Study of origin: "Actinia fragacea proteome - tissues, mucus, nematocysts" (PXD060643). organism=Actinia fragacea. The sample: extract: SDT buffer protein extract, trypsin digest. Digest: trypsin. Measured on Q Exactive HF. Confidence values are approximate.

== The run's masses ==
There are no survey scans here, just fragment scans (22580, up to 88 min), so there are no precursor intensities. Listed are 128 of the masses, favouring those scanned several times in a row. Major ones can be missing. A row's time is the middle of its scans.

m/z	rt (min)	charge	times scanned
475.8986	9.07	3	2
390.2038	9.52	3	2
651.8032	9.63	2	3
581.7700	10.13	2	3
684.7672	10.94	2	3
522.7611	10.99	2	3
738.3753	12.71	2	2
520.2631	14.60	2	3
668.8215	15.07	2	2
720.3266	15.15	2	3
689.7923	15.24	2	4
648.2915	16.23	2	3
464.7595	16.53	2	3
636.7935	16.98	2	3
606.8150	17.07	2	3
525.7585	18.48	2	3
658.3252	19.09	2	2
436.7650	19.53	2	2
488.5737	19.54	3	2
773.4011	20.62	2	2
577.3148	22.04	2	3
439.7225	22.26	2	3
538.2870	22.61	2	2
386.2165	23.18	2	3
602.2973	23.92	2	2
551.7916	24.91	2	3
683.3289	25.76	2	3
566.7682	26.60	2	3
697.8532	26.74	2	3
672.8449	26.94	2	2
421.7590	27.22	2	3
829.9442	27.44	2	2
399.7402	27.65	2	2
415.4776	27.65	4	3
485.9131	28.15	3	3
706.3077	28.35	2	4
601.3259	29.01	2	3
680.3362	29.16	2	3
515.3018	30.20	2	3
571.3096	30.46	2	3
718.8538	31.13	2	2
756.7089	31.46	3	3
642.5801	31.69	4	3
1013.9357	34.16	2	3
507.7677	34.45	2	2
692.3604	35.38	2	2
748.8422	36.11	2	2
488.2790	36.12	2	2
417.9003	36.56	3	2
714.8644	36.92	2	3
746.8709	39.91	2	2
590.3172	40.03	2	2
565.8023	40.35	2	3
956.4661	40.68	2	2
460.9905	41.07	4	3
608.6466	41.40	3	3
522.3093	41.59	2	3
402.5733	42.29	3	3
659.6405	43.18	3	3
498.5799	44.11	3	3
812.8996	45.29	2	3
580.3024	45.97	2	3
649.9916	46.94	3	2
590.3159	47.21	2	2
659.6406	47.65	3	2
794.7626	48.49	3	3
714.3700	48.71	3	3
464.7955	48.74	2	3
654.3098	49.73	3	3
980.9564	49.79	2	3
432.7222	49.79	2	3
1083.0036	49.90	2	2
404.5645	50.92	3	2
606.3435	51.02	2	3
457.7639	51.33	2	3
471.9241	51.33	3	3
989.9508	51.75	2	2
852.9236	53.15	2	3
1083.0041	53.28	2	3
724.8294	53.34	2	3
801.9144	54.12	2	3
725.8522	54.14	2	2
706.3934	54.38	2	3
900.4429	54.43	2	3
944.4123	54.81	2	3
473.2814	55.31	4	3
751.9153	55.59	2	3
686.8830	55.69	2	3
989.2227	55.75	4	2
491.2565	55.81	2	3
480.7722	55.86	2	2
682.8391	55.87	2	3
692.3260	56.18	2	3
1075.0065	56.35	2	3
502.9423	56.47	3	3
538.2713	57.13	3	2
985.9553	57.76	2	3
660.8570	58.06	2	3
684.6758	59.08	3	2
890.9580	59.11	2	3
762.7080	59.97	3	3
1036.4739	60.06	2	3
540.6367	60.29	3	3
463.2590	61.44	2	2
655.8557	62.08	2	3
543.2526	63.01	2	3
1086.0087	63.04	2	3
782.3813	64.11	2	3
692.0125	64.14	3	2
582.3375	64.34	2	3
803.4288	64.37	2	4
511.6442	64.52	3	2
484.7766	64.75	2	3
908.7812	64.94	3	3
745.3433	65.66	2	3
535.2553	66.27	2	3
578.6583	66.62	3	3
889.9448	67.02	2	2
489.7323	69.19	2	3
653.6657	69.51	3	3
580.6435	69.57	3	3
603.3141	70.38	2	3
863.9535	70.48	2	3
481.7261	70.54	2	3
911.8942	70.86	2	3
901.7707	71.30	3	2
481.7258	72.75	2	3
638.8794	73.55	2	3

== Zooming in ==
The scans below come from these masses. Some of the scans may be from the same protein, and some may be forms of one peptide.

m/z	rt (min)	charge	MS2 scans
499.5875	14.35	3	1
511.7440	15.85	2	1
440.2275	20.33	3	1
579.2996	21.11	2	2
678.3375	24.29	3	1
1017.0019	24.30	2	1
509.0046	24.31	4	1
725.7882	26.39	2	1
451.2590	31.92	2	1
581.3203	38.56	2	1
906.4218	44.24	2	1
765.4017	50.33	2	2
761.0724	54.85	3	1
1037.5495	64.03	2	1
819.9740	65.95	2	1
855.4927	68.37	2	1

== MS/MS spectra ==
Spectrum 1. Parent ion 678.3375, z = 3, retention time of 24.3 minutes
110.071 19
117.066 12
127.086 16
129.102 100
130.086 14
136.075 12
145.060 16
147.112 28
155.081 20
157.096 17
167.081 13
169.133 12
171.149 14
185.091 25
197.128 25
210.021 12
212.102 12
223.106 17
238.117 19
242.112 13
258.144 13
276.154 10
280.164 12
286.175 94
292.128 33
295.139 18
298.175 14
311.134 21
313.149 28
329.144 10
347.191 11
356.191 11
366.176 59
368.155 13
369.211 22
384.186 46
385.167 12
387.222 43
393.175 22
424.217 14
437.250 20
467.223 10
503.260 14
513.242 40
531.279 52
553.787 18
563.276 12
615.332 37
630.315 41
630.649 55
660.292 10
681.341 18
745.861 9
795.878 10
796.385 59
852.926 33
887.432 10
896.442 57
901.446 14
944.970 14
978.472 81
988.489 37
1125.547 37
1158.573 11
What each peak is: 110.071 H immonium | 117.066 a2 | 129.102 y1-H2O | 130.086 y1-NH3 | 145.060 b2 | 147.112 y1 | 242.112 b3 | 258.144 y2-H2O | 276.154 y2 | 280.164 int(PSI-H2O) | 295.139 int(QPS-H2O) | 298.175 int(PSI) | 311.134 b4-H2O | 313.149 int(QPS) | 329.144 b4 | 347.191 y3 | 366.176 int(EHV) | 368.155 int(TEH) | 384.186 int(QPSA) | 385.167 int(PSAE) | 424.217 b5-H2O | 467.223 int(TEHV) | 531.279 y5 | 563.276 y10 2+ | 630.315 y17 3+ | 630.649 y17 3+ isotope | 681.341 y12 2+ | 745.861 y13 2+ | 796.385 y14 2+ | 852.926 y15 2+ | 887.432 y16-H2O 2+ | 896.442 y16 2+ | 944.970 y17 2+ | 988.489 y9 | 1125.547 y10
Interpretation: SGPSITEHVHSELQPSAEK
ID confidence: 99%
Next best: -

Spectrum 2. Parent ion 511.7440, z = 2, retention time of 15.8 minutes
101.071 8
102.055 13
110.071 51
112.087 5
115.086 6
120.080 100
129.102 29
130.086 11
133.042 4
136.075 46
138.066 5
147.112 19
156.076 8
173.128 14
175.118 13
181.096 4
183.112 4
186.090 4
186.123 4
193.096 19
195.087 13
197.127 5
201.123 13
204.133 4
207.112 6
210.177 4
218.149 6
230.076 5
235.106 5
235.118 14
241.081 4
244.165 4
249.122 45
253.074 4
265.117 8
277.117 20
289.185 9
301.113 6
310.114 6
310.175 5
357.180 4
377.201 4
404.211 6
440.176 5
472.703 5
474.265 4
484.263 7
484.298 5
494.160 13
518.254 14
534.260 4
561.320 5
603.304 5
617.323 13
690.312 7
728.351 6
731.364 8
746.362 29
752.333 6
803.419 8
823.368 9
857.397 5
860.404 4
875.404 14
What each peak is: 102.055 E immonium | 120.080 F immonium | 129.102 y1-H2O | 130.086 y1-NH3 | 147.112 y1 | 201.123 y2-NH3 | 218.149 y2 | 230.076 int(ND) | 249.122 a2 | 277.117 b2 | 289.185 y3 | 301.113 int(NDA) | 404.211 y4 | 518.254 y5 | 617.323 y6 | 728.351 y7-H2O | 746.362 y7 | 857.397 y8-H2O | 875.404 y8
Interpretation: FEEVNDAAK
ID confidence: 99%
Next best: -

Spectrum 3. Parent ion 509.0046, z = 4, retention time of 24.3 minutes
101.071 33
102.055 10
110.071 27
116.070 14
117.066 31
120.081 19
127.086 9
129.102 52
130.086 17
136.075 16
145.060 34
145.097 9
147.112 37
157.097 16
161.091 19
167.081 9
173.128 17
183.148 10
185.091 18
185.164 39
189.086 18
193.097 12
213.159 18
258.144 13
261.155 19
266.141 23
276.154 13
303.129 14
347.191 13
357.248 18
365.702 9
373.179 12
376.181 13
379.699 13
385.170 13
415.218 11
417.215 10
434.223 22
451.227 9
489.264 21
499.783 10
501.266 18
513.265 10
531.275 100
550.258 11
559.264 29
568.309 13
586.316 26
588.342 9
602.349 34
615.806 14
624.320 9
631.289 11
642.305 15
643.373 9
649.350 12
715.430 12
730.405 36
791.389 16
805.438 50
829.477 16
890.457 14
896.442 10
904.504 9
Same neutral mass as scan 1, in a different charge state and at about the same time. Recurring here: scan 1's b2, y1, y2, y3, y5 and y16 2+.
What each peak is: 101.071 Q immonium | 102.055 E immonium | 110.071 H immonium | 117.066 a2 | 129.102 y1-H2O | 130.086 y1-NH3 | 145.060 b2 | 147.112 y1 | 258.144 y2-H2O | 266.141 y5 2+ | 276.154 y2 | 347.191 y3 | 385.170 int(PSAE) | 434.223 y4 | 513.265 y5-H2O | 531.275 y5 | 631.289 b12 2+ | 642.305 y6-NH3 | 791.389 b15-H2O 2+ | 896.442 y16 2+
Interpretation: SGPSITEHVHSELQPSAEK
ID confidence: 99%
Next best: -

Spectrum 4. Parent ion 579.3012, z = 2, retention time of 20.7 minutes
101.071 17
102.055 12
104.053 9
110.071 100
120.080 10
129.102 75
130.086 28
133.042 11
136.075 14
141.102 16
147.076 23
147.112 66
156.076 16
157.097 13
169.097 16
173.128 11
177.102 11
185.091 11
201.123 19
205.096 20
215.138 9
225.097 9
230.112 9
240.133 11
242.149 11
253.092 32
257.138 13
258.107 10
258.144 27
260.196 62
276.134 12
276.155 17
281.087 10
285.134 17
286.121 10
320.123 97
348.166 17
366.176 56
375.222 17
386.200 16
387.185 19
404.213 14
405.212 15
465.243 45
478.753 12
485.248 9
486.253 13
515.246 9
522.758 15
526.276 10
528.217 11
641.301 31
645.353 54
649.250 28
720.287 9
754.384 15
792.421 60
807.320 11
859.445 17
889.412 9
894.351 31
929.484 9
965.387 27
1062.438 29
What each peak is: 101.071 Q immonium | 102.055 E immonium | 110.071 H immonium | 120.080 F immonium | 129.102 y1-H2O | 130.086 y1-NH3 | 147.112 y1 | 177.102 int(FG-CO) | 201.123 a2 | 205.096 int(FG) | 225.097 int(DH-CO) | 230.112 int(QE-CO) | 242.149 int(IQ) | 253.092 int(DH) | 257.138 int(HF-CO) | 258.107 int(QE) | 258.144 y2-H2O | 276.134 int(FGA) | 276.155 y2 | 285.134 int(HF) | 348.166 b3-H2O | 366.176 b3 | 386.200 y3-H2O | 387.185 y3-NH3 | 404.213 y3 | 465.243 y8 2+ | 522.758 y9 2+ | 641.301 b6 | 645.353 y6 | 754.384 b7 | 792.421 y7 | 929.484 y8
Interpretation: IDHFGAIQEK
ID confidence: 99%
Next best: -

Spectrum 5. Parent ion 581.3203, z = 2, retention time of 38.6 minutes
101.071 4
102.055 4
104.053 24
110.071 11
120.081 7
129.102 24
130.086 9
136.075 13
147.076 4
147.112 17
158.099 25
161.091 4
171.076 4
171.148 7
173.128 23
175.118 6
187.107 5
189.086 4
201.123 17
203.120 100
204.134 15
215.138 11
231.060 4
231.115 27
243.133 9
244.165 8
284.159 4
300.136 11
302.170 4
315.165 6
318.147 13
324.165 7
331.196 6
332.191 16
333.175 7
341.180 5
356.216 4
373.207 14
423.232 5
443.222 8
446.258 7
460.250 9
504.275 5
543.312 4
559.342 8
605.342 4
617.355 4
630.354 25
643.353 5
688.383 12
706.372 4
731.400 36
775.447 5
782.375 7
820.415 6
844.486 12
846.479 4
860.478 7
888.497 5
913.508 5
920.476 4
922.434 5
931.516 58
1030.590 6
What each peak is: 101.071 Q immonium | 104.053 M immonium | 129.102 y1-H2O | 130.086 y1-NH3 | 147.112 y1 | 173.128 int(SL-CO) | 187.107 y2-NH3 | 201.123 int(SL) | 203.120 a2 | 204.134 y2 | 215.138 int(LT) | 231.115 b2 | 284.159 int(SLT-H2O) | 300.136 b3-H2O | 302.170 int(SLT) | 315.165 y4-NH3 | 318.147 b3 | 332.191 y4 | 443.222 y5-NH3 | 460.250 y5 | 630.354 y7 | 731.400 y8 | 844.486 y9 | 913.508 y10-H2O | 931.516 y10 | 1030.590 y11
Interpretation: MVSLTGLQGAGK
ID confidence: 99%
Next best: -

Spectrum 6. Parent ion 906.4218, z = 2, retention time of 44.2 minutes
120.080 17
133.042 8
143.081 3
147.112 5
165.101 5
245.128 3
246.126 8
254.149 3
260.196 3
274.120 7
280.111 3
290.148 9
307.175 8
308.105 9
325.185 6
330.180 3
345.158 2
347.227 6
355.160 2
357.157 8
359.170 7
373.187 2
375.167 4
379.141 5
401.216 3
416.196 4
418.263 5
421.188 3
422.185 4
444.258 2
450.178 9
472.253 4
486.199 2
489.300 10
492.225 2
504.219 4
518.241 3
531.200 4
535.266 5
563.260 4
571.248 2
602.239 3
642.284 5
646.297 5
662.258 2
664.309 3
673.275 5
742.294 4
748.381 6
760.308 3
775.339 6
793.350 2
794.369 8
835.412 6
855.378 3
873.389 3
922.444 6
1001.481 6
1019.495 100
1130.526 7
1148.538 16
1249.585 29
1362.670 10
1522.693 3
What each peak is: 120.080 F immonium | 133.042 C(cam) immonium | 143.081 b2 | 147.112 y1 | 246.126 int(C[Carbamidomethyl]L-CO) | 260.196 y2 | 274.120 int(C[Carbamidomethyl]L) | 280.111 int(FC[Carbamidomethyl]-CO) | 290.148 b3 | 308.105 int(FC[Carbamidomethyl]) | 347.227 y3 | 357.157 int(C[Carbamidomethyl]LT-H2O) | 375.167 int(C[Carbamidomethyl]LT) | 379.141 int(AFC[Carbamidomethyl]) | 418.263 y4 | 421.188 int(FC[Carbamidomethyl]L) | 422.185 a4 | 450.178 b4 | 489.300 y5 | 492.225 int(AFC[Carbamidomethyl]L) | 531.200 int(PSSGSD) | 535.266 a5 | 563.260 b5 | 646.297 b6-H2O | 664.309 b6 | 748.381 y8 | 775.339 b7-H2O | 793.350 b7 | 835.412 y9 | 922.444 y10 | 1001.481 y11-H2O | 1019.495 y11 | 1130.526 y12-H2O | 1148.538 y12 | 1249.585 y13 | 1362.670 y14 | 1522.693 y15
Interpretation: AAFC[Carbamidomethyl]LTEPSSGSDAASIK
ID confidence: 90%
Next best: -

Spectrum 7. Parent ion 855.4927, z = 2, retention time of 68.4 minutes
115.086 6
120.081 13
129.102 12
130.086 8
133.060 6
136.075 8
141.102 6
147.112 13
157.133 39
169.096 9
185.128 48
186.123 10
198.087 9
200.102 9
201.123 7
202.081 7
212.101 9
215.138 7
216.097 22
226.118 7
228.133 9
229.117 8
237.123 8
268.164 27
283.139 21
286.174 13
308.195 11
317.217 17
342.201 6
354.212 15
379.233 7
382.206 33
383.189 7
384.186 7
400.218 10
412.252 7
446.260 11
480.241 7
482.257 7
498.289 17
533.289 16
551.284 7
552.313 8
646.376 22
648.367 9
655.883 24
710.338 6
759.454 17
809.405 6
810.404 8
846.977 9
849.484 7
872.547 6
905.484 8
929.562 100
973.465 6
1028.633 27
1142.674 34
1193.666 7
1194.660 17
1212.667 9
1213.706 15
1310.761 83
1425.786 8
What each peak is: 129.102 y1-H2O | 130.086 y1-NH3 | 141.102 int(PA-CO) | 147.112 y1 | 157.133 a2 | 169.096 int(PA) | 185.128 b2 | 198.087 int(TN-H2O) | 201.123 int(LS) | 212.101 int(NP) | 215.138 int(LT) | 216.097 int(TN) | 268.164 b3-H2O | 283.139 int(NPA) | 286.174 b3 | 317.217 y3 | 382.206 b4-H2O | 383.189 b4-NH3 | 384.186 int(TNPA) | 400.218 b4 | 446.260 y4 | 480.241 b5-NH3 | 533.289 y5 | 551.284 b6-NH3 | 552.313 int(PANVGL) | 646.376 y6 | 655.883 y13 2+ | 759.454 y7 | 846.977 precursor-NH3 2+ | 872.547 y8 | 929.562 y9 | 1028.633 y10 | 1142.674 y11 | 1213.706 y12 | 1310.761 y13
Interpretation: ALTNPANVGLLLSEGIK
ID confidence: 99%
Next best: -

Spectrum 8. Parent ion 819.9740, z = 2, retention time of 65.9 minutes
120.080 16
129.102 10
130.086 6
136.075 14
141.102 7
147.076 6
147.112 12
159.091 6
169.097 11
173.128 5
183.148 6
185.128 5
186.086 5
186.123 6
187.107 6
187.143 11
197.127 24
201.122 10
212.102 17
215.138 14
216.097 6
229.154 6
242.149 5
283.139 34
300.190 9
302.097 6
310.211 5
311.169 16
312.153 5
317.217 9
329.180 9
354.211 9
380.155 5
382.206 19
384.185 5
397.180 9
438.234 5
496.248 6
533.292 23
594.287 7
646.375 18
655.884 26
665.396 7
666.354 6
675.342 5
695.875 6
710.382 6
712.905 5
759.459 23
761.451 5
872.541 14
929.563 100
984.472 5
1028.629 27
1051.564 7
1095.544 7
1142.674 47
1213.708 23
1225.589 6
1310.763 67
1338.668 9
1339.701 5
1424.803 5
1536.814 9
Compared with scan 7, this peptide measures about 71.04 Da lighter. Recurring here: scan 7's y7, y8, y9, y10, y11, y12, y13 and y13 2+. Shifted by that mass: that scan's b3 to 215.138 (b2 here), b4 to 329.180 (b3 here).
What each peak is: 129.102 y1-H2O | 130.086 y1-NH3 | 141.102 int(PA-CO) | 147.112 y1 | 169.097 int(PA) | 173.128 int(LS-CO) | 186.086 int(AN) | 187.143 a2 | 197.127 b2-H2O | 201.122 int(LS) | 212.102 int(NP) | 215.138 b2 | 216.097 int(TN) | 283.139 int(NPA) | 300.190 y3-NH3 | 311.169 b3-H2O | 312.153 b3-NH3 | 317.217 y3 | 329.180 b3 | 382.206 int(PANV) | 384.185 int(TNPA) | 397.180 int(NPAN) | 533.292 y5 | 594.287 b6-NH3 | 646.375 y6 | 655.884 y13 2+ | 710.382 b7 | 712.905 y14 2+ | 759.459 y7 | 872.541 y8 | 929.563 y9 | 1028.629 y10 | 1142.674 y11 | 1213.708 y12 | 1310.763 y13 | 1424.803 y14
Interpretation: LTNPANVGLLLSEGIK
ID confidence: 99%
Next best: -

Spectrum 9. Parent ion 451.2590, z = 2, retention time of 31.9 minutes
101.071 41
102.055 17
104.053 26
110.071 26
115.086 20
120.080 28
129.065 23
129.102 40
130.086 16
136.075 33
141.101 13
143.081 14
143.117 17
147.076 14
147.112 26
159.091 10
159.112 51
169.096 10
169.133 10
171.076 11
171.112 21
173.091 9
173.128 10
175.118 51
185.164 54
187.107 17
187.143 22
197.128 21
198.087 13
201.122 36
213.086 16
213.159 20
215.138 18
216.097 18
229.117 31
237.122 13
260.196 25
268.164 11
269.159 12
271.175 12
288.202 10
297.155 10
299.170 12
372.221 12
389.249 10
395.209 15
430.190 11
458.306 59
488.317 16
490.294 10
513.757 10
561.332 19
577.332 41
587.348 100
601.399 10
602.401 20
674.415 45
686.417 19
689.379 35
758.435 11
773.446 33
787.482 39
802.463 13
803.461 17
What each peak is: 101.071 a2 | 102.055 E immonium | 129.065 b2 | 175.118 y1 | 198.087 b3-H2O | 216.097 b3 | 271.175 y2-NH3 | 288.202 y2 | 297.155 b4-H2O | 458.306 y4 | 587.348 y5 | 686.417 y6 | 773.446 y7
Interpretation: GASVEGILR
ID confidence: 99%
Next best: -

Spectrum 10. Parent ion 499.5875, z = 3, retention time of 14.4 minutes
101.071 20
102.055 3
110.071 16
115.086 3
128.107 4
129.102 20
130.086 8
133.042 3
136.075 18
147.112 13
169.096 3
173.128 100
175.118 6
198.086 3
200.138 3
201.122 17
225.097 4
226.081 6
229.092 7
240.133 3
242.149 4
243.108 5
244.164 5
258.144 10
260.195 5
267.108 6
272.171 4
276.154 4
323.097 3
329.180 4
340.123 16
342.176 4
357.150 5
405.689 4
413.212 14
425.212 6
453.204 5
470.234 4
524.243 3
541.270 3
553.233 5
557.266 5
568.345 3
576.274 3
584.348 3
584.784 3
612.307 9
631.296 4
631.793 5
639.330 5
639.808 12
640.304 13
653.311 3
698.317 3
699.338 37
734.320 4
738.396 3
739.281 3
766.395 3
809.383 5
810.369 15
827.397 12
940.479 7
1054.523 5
What each peak is: 101.071 Q immonium | 102.055 E immonium | 110.071 H immonium | 129.102 y1-H2O | 130.086 y1-NH3 | 147.112 y1 | 173.128 a2 | 201.122 b2 | 229.092 int(NN) | 242.149 int(LQ) | 243.108 int(QN) | 258.144 y2-H2O | 267.108 int(HE) | 276.154 y2 | 329.180 b3 | 342.176 int(NNL) | 357.150 int(QNN) | 405.689 y7-NH3 2+ | 413.212 y3 | 425.212 b4-H2O | 470.234 int(LQNN) | 524.243 y4-NH3 | 541.270 y4 | 557.266 b5 | 576.274 y10-NH3 2+ | 584.784 y10 2+ | 612.307 y5 | 639.808 y11-H2O 2+ | 640.304 y11-NH3 2+ | 699.338 y6 | 809.383 y7-H2O | 810.369 y7-NH3 | 827.397 y7 | 940.479 y8 | 1054.523 y9
Interpretation: SLQNNLQSAQHEK
ID confidence: 99%
Next best: -

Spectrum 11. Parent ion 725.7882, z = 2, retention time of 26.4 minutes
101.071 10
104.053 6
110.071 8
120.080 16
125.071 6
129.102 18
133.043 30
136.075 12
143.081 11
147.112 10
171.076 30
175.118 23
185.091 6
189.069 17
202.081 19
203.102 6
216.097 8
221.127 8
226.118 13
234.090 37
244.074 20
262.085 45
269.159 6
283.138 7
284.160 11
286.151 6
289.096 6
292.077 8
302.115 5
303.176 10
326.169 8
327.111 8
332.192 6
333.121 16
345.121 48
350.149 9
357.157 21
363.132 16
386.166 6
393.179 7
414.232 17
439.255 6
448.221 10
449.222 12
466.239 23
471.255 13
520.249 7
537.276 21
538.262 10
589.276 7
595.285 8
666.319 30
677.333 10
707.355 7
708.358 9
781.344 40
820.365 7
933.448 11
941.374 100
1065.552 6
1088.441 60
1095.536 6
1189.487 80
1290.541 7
What each peak is: 101.071 Q immonium | 120.080 F immonium | 133.043 a1 | 136.075 Y immonium | 175.118 y1 | 185.091 int(TT-H2O) | 203.102 int(TT) | 234.090 a2 | 244.074 b2-H2O | 262.085 b2 | 286.151 y2-NH3 | 303.176 y2 | 345.121 b3-H2O | 363.132 b3 | 466.239 y3 | 520.249 y4-NH3 | 537.276 y4 | 666.319 y5 | 781.344 y6 | 941.374 y7 | 1088.441 y8 | 1189.487 y9 | 1290.541 y10
Interpretation: C[Carbamidomethyl]TTFC[Carbamidomethyl]DEAYQR
ID confidence: 99%
Next best: -

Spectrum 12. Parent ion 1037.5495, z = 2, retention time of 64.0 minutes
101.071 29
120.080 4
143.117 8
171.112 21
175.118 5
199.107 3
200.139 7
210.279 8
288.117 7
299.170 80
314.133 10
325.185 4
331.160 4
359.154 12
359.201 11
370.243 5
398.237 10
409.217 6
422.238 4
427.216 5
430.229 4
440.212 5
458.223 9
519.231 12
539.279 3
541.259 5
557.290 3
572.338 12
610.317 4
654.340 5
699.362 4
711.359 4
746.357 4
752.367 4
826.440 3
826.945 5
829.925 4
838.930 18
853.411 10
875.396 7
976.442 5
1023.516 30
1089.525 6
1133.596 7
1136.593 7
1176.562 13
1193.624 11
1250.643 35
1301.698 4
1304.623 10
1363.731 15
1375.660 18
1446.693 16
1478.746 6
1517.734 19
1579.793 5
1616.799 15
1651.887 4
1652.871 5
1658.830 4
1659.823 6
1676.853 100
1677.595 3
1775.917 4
What each peak is: 101.071 Q immonium | 143.117 a2 | 171.112 b2 | 175.118 y1 | 199.107 int(PT) | 299.170 b3 | 314.133 int(PTD) | 325.185 int(QVP) | 370.243 a4 | 398.237 b4 | 409.217 y3 | 427.216 int(PTDL) | 430.229 int(LTNT) | 541.259 int(PTDLGG) | 711.359 b7 | 752.367 y6 | 829.925 y16-H2O 2+ | 838.930 y16 2+ | 853.411 y7 | 1023.516 y9 | 1136.593 y10 | 1193.624 y11 | 1250.643 y12 | 1363.731 y13 | 1478.746 y14 | 1579.793 y15 | 1658.830 y16-H2O | 1659.823 y16-NH3 | 1676.853 y16 | 1775.917 y17
Interpretation: GLQVPTDLGGIGLTNTQYAR
ID confidence: 99%
Next best: -

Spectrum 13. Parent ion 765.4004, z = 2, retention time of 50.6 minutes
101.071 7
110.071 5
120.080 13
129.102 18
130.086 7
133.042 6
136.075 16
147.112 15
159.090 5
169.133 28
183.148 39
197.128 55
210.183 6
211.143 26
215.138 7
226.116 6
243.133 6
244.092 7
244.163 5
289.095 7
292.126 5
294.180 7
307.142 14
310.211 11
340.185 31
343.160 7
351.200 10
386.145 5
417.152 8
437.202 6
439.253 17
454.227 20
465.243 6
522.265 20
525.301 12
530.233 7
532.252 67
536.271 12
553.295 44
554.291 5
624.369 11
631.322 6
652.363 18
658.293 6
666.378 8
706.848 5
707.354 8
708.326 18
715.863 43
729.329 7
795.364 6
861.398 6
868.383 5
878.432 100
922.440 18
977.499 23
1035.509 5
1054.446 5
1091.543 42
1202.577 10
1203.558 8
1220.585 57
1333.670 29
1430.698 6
What each peak is: -
Interpretation: unidentified

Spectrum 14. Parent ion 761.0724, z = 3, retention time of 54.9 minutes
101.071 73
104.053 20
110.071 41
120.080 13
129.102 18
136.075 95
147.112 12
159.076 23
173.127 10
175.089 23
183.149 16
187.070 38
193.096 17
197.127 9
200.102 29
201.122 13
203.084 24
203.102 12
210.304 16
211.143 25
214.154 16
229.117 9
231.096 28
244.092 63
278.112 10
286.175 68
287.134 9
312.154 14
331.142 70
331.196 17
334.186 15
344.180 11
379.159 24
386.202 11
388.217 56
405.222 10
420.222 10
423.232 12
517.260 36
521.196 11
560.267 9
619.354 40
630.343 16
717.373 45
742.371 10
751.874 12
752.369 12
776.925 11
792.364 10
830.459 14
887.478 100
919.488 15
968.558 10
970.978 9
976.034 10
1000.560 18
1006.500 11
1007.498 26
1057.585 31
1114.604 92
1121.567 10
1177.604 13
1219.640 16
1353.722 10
What each peak is: 101.071 Q immonium | 104.053 M immonium | 110.071 H immonium | 175.089 a2 | 203.084 b2 | 286.175 y3 | 287.134 int(SAQ) | 331.142 b3 | 334.186 int(PVH) | 386.202 int(SAQV) | 405.222 y4-H2O | 423.232 y4 | 619.354 y6 | 919.488 y17 2+ | 968.558 y9 | 976.034 y18 2+ | 1353.722 y12
Interpretation: MAQISAQVVEQQHIVPVHPLG
ID confidence: 90%
Next best: -

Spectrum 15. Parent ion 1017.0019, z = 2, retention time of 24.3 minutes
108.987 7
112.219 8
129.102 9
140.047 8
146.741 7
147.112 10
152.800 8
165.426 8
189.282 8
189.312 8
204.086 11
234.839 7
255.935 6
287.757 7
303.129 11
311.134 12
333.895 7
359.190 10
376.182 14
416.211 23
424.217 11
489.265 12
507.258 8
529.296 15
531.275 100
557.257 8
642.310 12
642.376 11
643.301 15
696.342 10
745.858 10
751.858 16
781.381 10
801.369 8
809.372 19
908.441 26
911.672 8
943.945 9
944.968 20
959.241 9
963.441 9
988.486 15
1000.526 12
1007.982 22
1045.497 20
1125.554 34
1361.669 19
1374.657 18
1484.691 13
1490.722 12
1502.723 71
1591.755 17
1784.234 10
Same neutral mass as scan 1, at another charge and at about the same time. Recurring here: scan 1's y1, y5, y9, y10, y13 2+ and y17 2+.
What each peak is: 129.102 y1-H2O | 147.112 y1 | 311.134 b4-H2O | 416.211 y4-H2O | 424.217 b5-H2O | 531.275 y5 | 642.310 y6-NH3 | 745.858 y13 2+ | 751.858 b14 2+ | 781.381 a8 | 809.372 b8 | 908.441 b9 | 943.945 b18 2+ | 944.968 y17 2+ | 988.486 y9 | 1007.982 precursor-H2O 2+ | 1045.497 b10 | 1125.554 y10 | 1361.669 y12 | 1374.657 b13 | 1484.691 b14-H2O | 1490.722 y13 | 1502.723 b14 | 1591.755 y14
Interpretation: SGPSITEHVHSELQPSAEK
ID confidence: 99%
Next best: -

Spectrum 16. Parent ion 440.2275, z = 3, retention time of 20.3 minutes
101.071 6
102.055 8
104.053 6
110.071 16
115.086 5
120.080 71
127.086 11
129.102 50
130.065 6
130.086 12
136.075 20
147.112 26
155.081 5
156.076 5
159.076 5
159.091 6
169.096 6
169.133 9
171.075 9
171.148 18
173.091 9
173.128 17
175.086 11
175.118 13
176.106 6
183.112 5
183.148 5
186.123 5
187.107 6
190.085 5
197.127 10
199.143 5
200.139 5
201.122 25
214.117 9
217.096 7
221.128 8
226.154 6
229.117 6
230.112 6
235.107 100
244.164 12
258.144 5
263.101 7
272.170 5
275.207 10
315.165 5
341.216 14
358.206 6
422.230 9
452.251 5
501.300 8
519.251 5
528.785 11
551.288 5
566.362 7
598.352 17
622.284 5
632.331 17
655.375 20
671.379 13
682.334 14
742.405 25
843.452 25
What each peak is: 102.055 E immonium | 120.080 F immonium | 127.086 int(GP-CO) | 129.102 y1-H2O | 130.086 y1-NH3 | 147.112 y1 | 155.081 int(GP) | 173.128 int(VT-CO) | 183.112 int(VT-H2O) | 201.122 int(VT) | 214.117 int(GGV) | 235.107 a2 | 258.144 int(EK) | 263.101 b2 | 275.207 y2 | 315.165 int(GGVT) | 422.230 y8 2+ | 452.251 int(PPEK) | 501.300 y4 | 528.785 y11 2+ | 598.352 y5 | 655.375 y6 | 742.405 y7 | 843.452 y8
Interpretation: DFGGVTSGPPEKK
ID confidence: 99%
Next best: -

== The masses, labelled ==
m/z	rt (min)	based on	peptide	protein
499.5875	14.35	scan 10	SLQNNLQSAQHEK	Very long-chain specific acyl-CoA dehydrogenase, mitochondrial (A0A6P8HV19)
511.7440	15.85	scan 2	FEEVNDAAK	Very long-chain specific acyl-CoA dehydrogenase, mitochondrial (A0A6P8HV19)
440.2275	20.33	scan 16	DFGGVTSGPPEKK	Very long-chain specific acyl-CoA dehydrogenase, mitochondrial (A0A6P8HV19)
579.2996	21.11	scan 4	IDHFGAIQEK	Very long-chain specific acyl-CoA dehydrogenase, mitochondrial (A0A6P8HV19)
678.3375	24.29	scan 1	SGPSITEHVHSELQPSAEK	Very long-chain specific acyl-CoA dehydrogenase, mitochondrial (A0A6P8HV19)
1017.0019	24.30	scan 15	SGPSITEHVHSELQPSAEK	Very long-chain specific acyl-CoA dehydrogenase, mitochondrial (A0A6P8HV19)
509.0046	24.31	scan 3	SGPSITEHVHSELQPSAEK	Very long-chain specific acyl-CoA dehydrogenase, mitochondrial (A0A6P8HV19)
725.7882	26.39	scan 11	C[Carbamidomethyl]TTFC[Carbamidomethyl]DEAYQR	Very long-chain specific acyl-CoA dehydrogenase, mitochondrial (A0A6P8HV19)
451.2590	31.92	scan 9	GASVEGILR	Very long-chain specific acyl-CoA dehydrogenase, mitochondrial (A0A6P8HV19)
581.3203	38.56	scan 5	MVSLTGLQGAGK	Very long-chain specific acyl-CoA dehydrogenase, mitochondrial (A0A6P8HV19)
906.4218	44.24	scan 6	AAFC[Carbamidomethyl]LTEPSSGSDAASIK	Very long-chain specific acyl-CoA dehydrogenase, mitochondrial (A0A6P8HV19)
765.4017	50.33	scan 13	unlabelled	-
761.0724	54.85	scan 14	MAQISAQVVEQQHIVPVHPLG	Very long-chain specific acyl-CoA dehydrogenase, mitochondrial (A0A6P8HV19)
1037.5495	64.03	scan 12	GLQVPTDLGGIGLTNTQYAR	Very long-chain specific acyl-CoA dehydrogenase, mitochondrial (A0A6P8HV19)
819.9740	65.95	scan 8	LTNPANVGLLLSEGIK	Very long-chain specific acyl-CoA dehydrogenase, mitochondrial (A0A6P8HV19)
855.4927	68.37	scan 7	ALTNPANVGLLLSEGIK	Very long-chain specific acyl-CoA dehydrogenase, mitochondrial (A0A6P8HV19)

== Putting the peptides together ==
- Scans 1, 2, 3, 4, 5, 6, 7, 8, 9, 10, 11, 12, 14, 15 and 16: 13 peptides of Very long-chain specific acyl-CoA dehydrogenase, mitochondrial (LOC116295518, A0A6P8HV19, Actinia tenebrosa). These scans cover residues 95-103, 125-144, 194-211, 269-281, 355-364, 453-464, 472-488, 498-516, 525-533, 569-581, 584-594 and 614-634 of its 635 residues.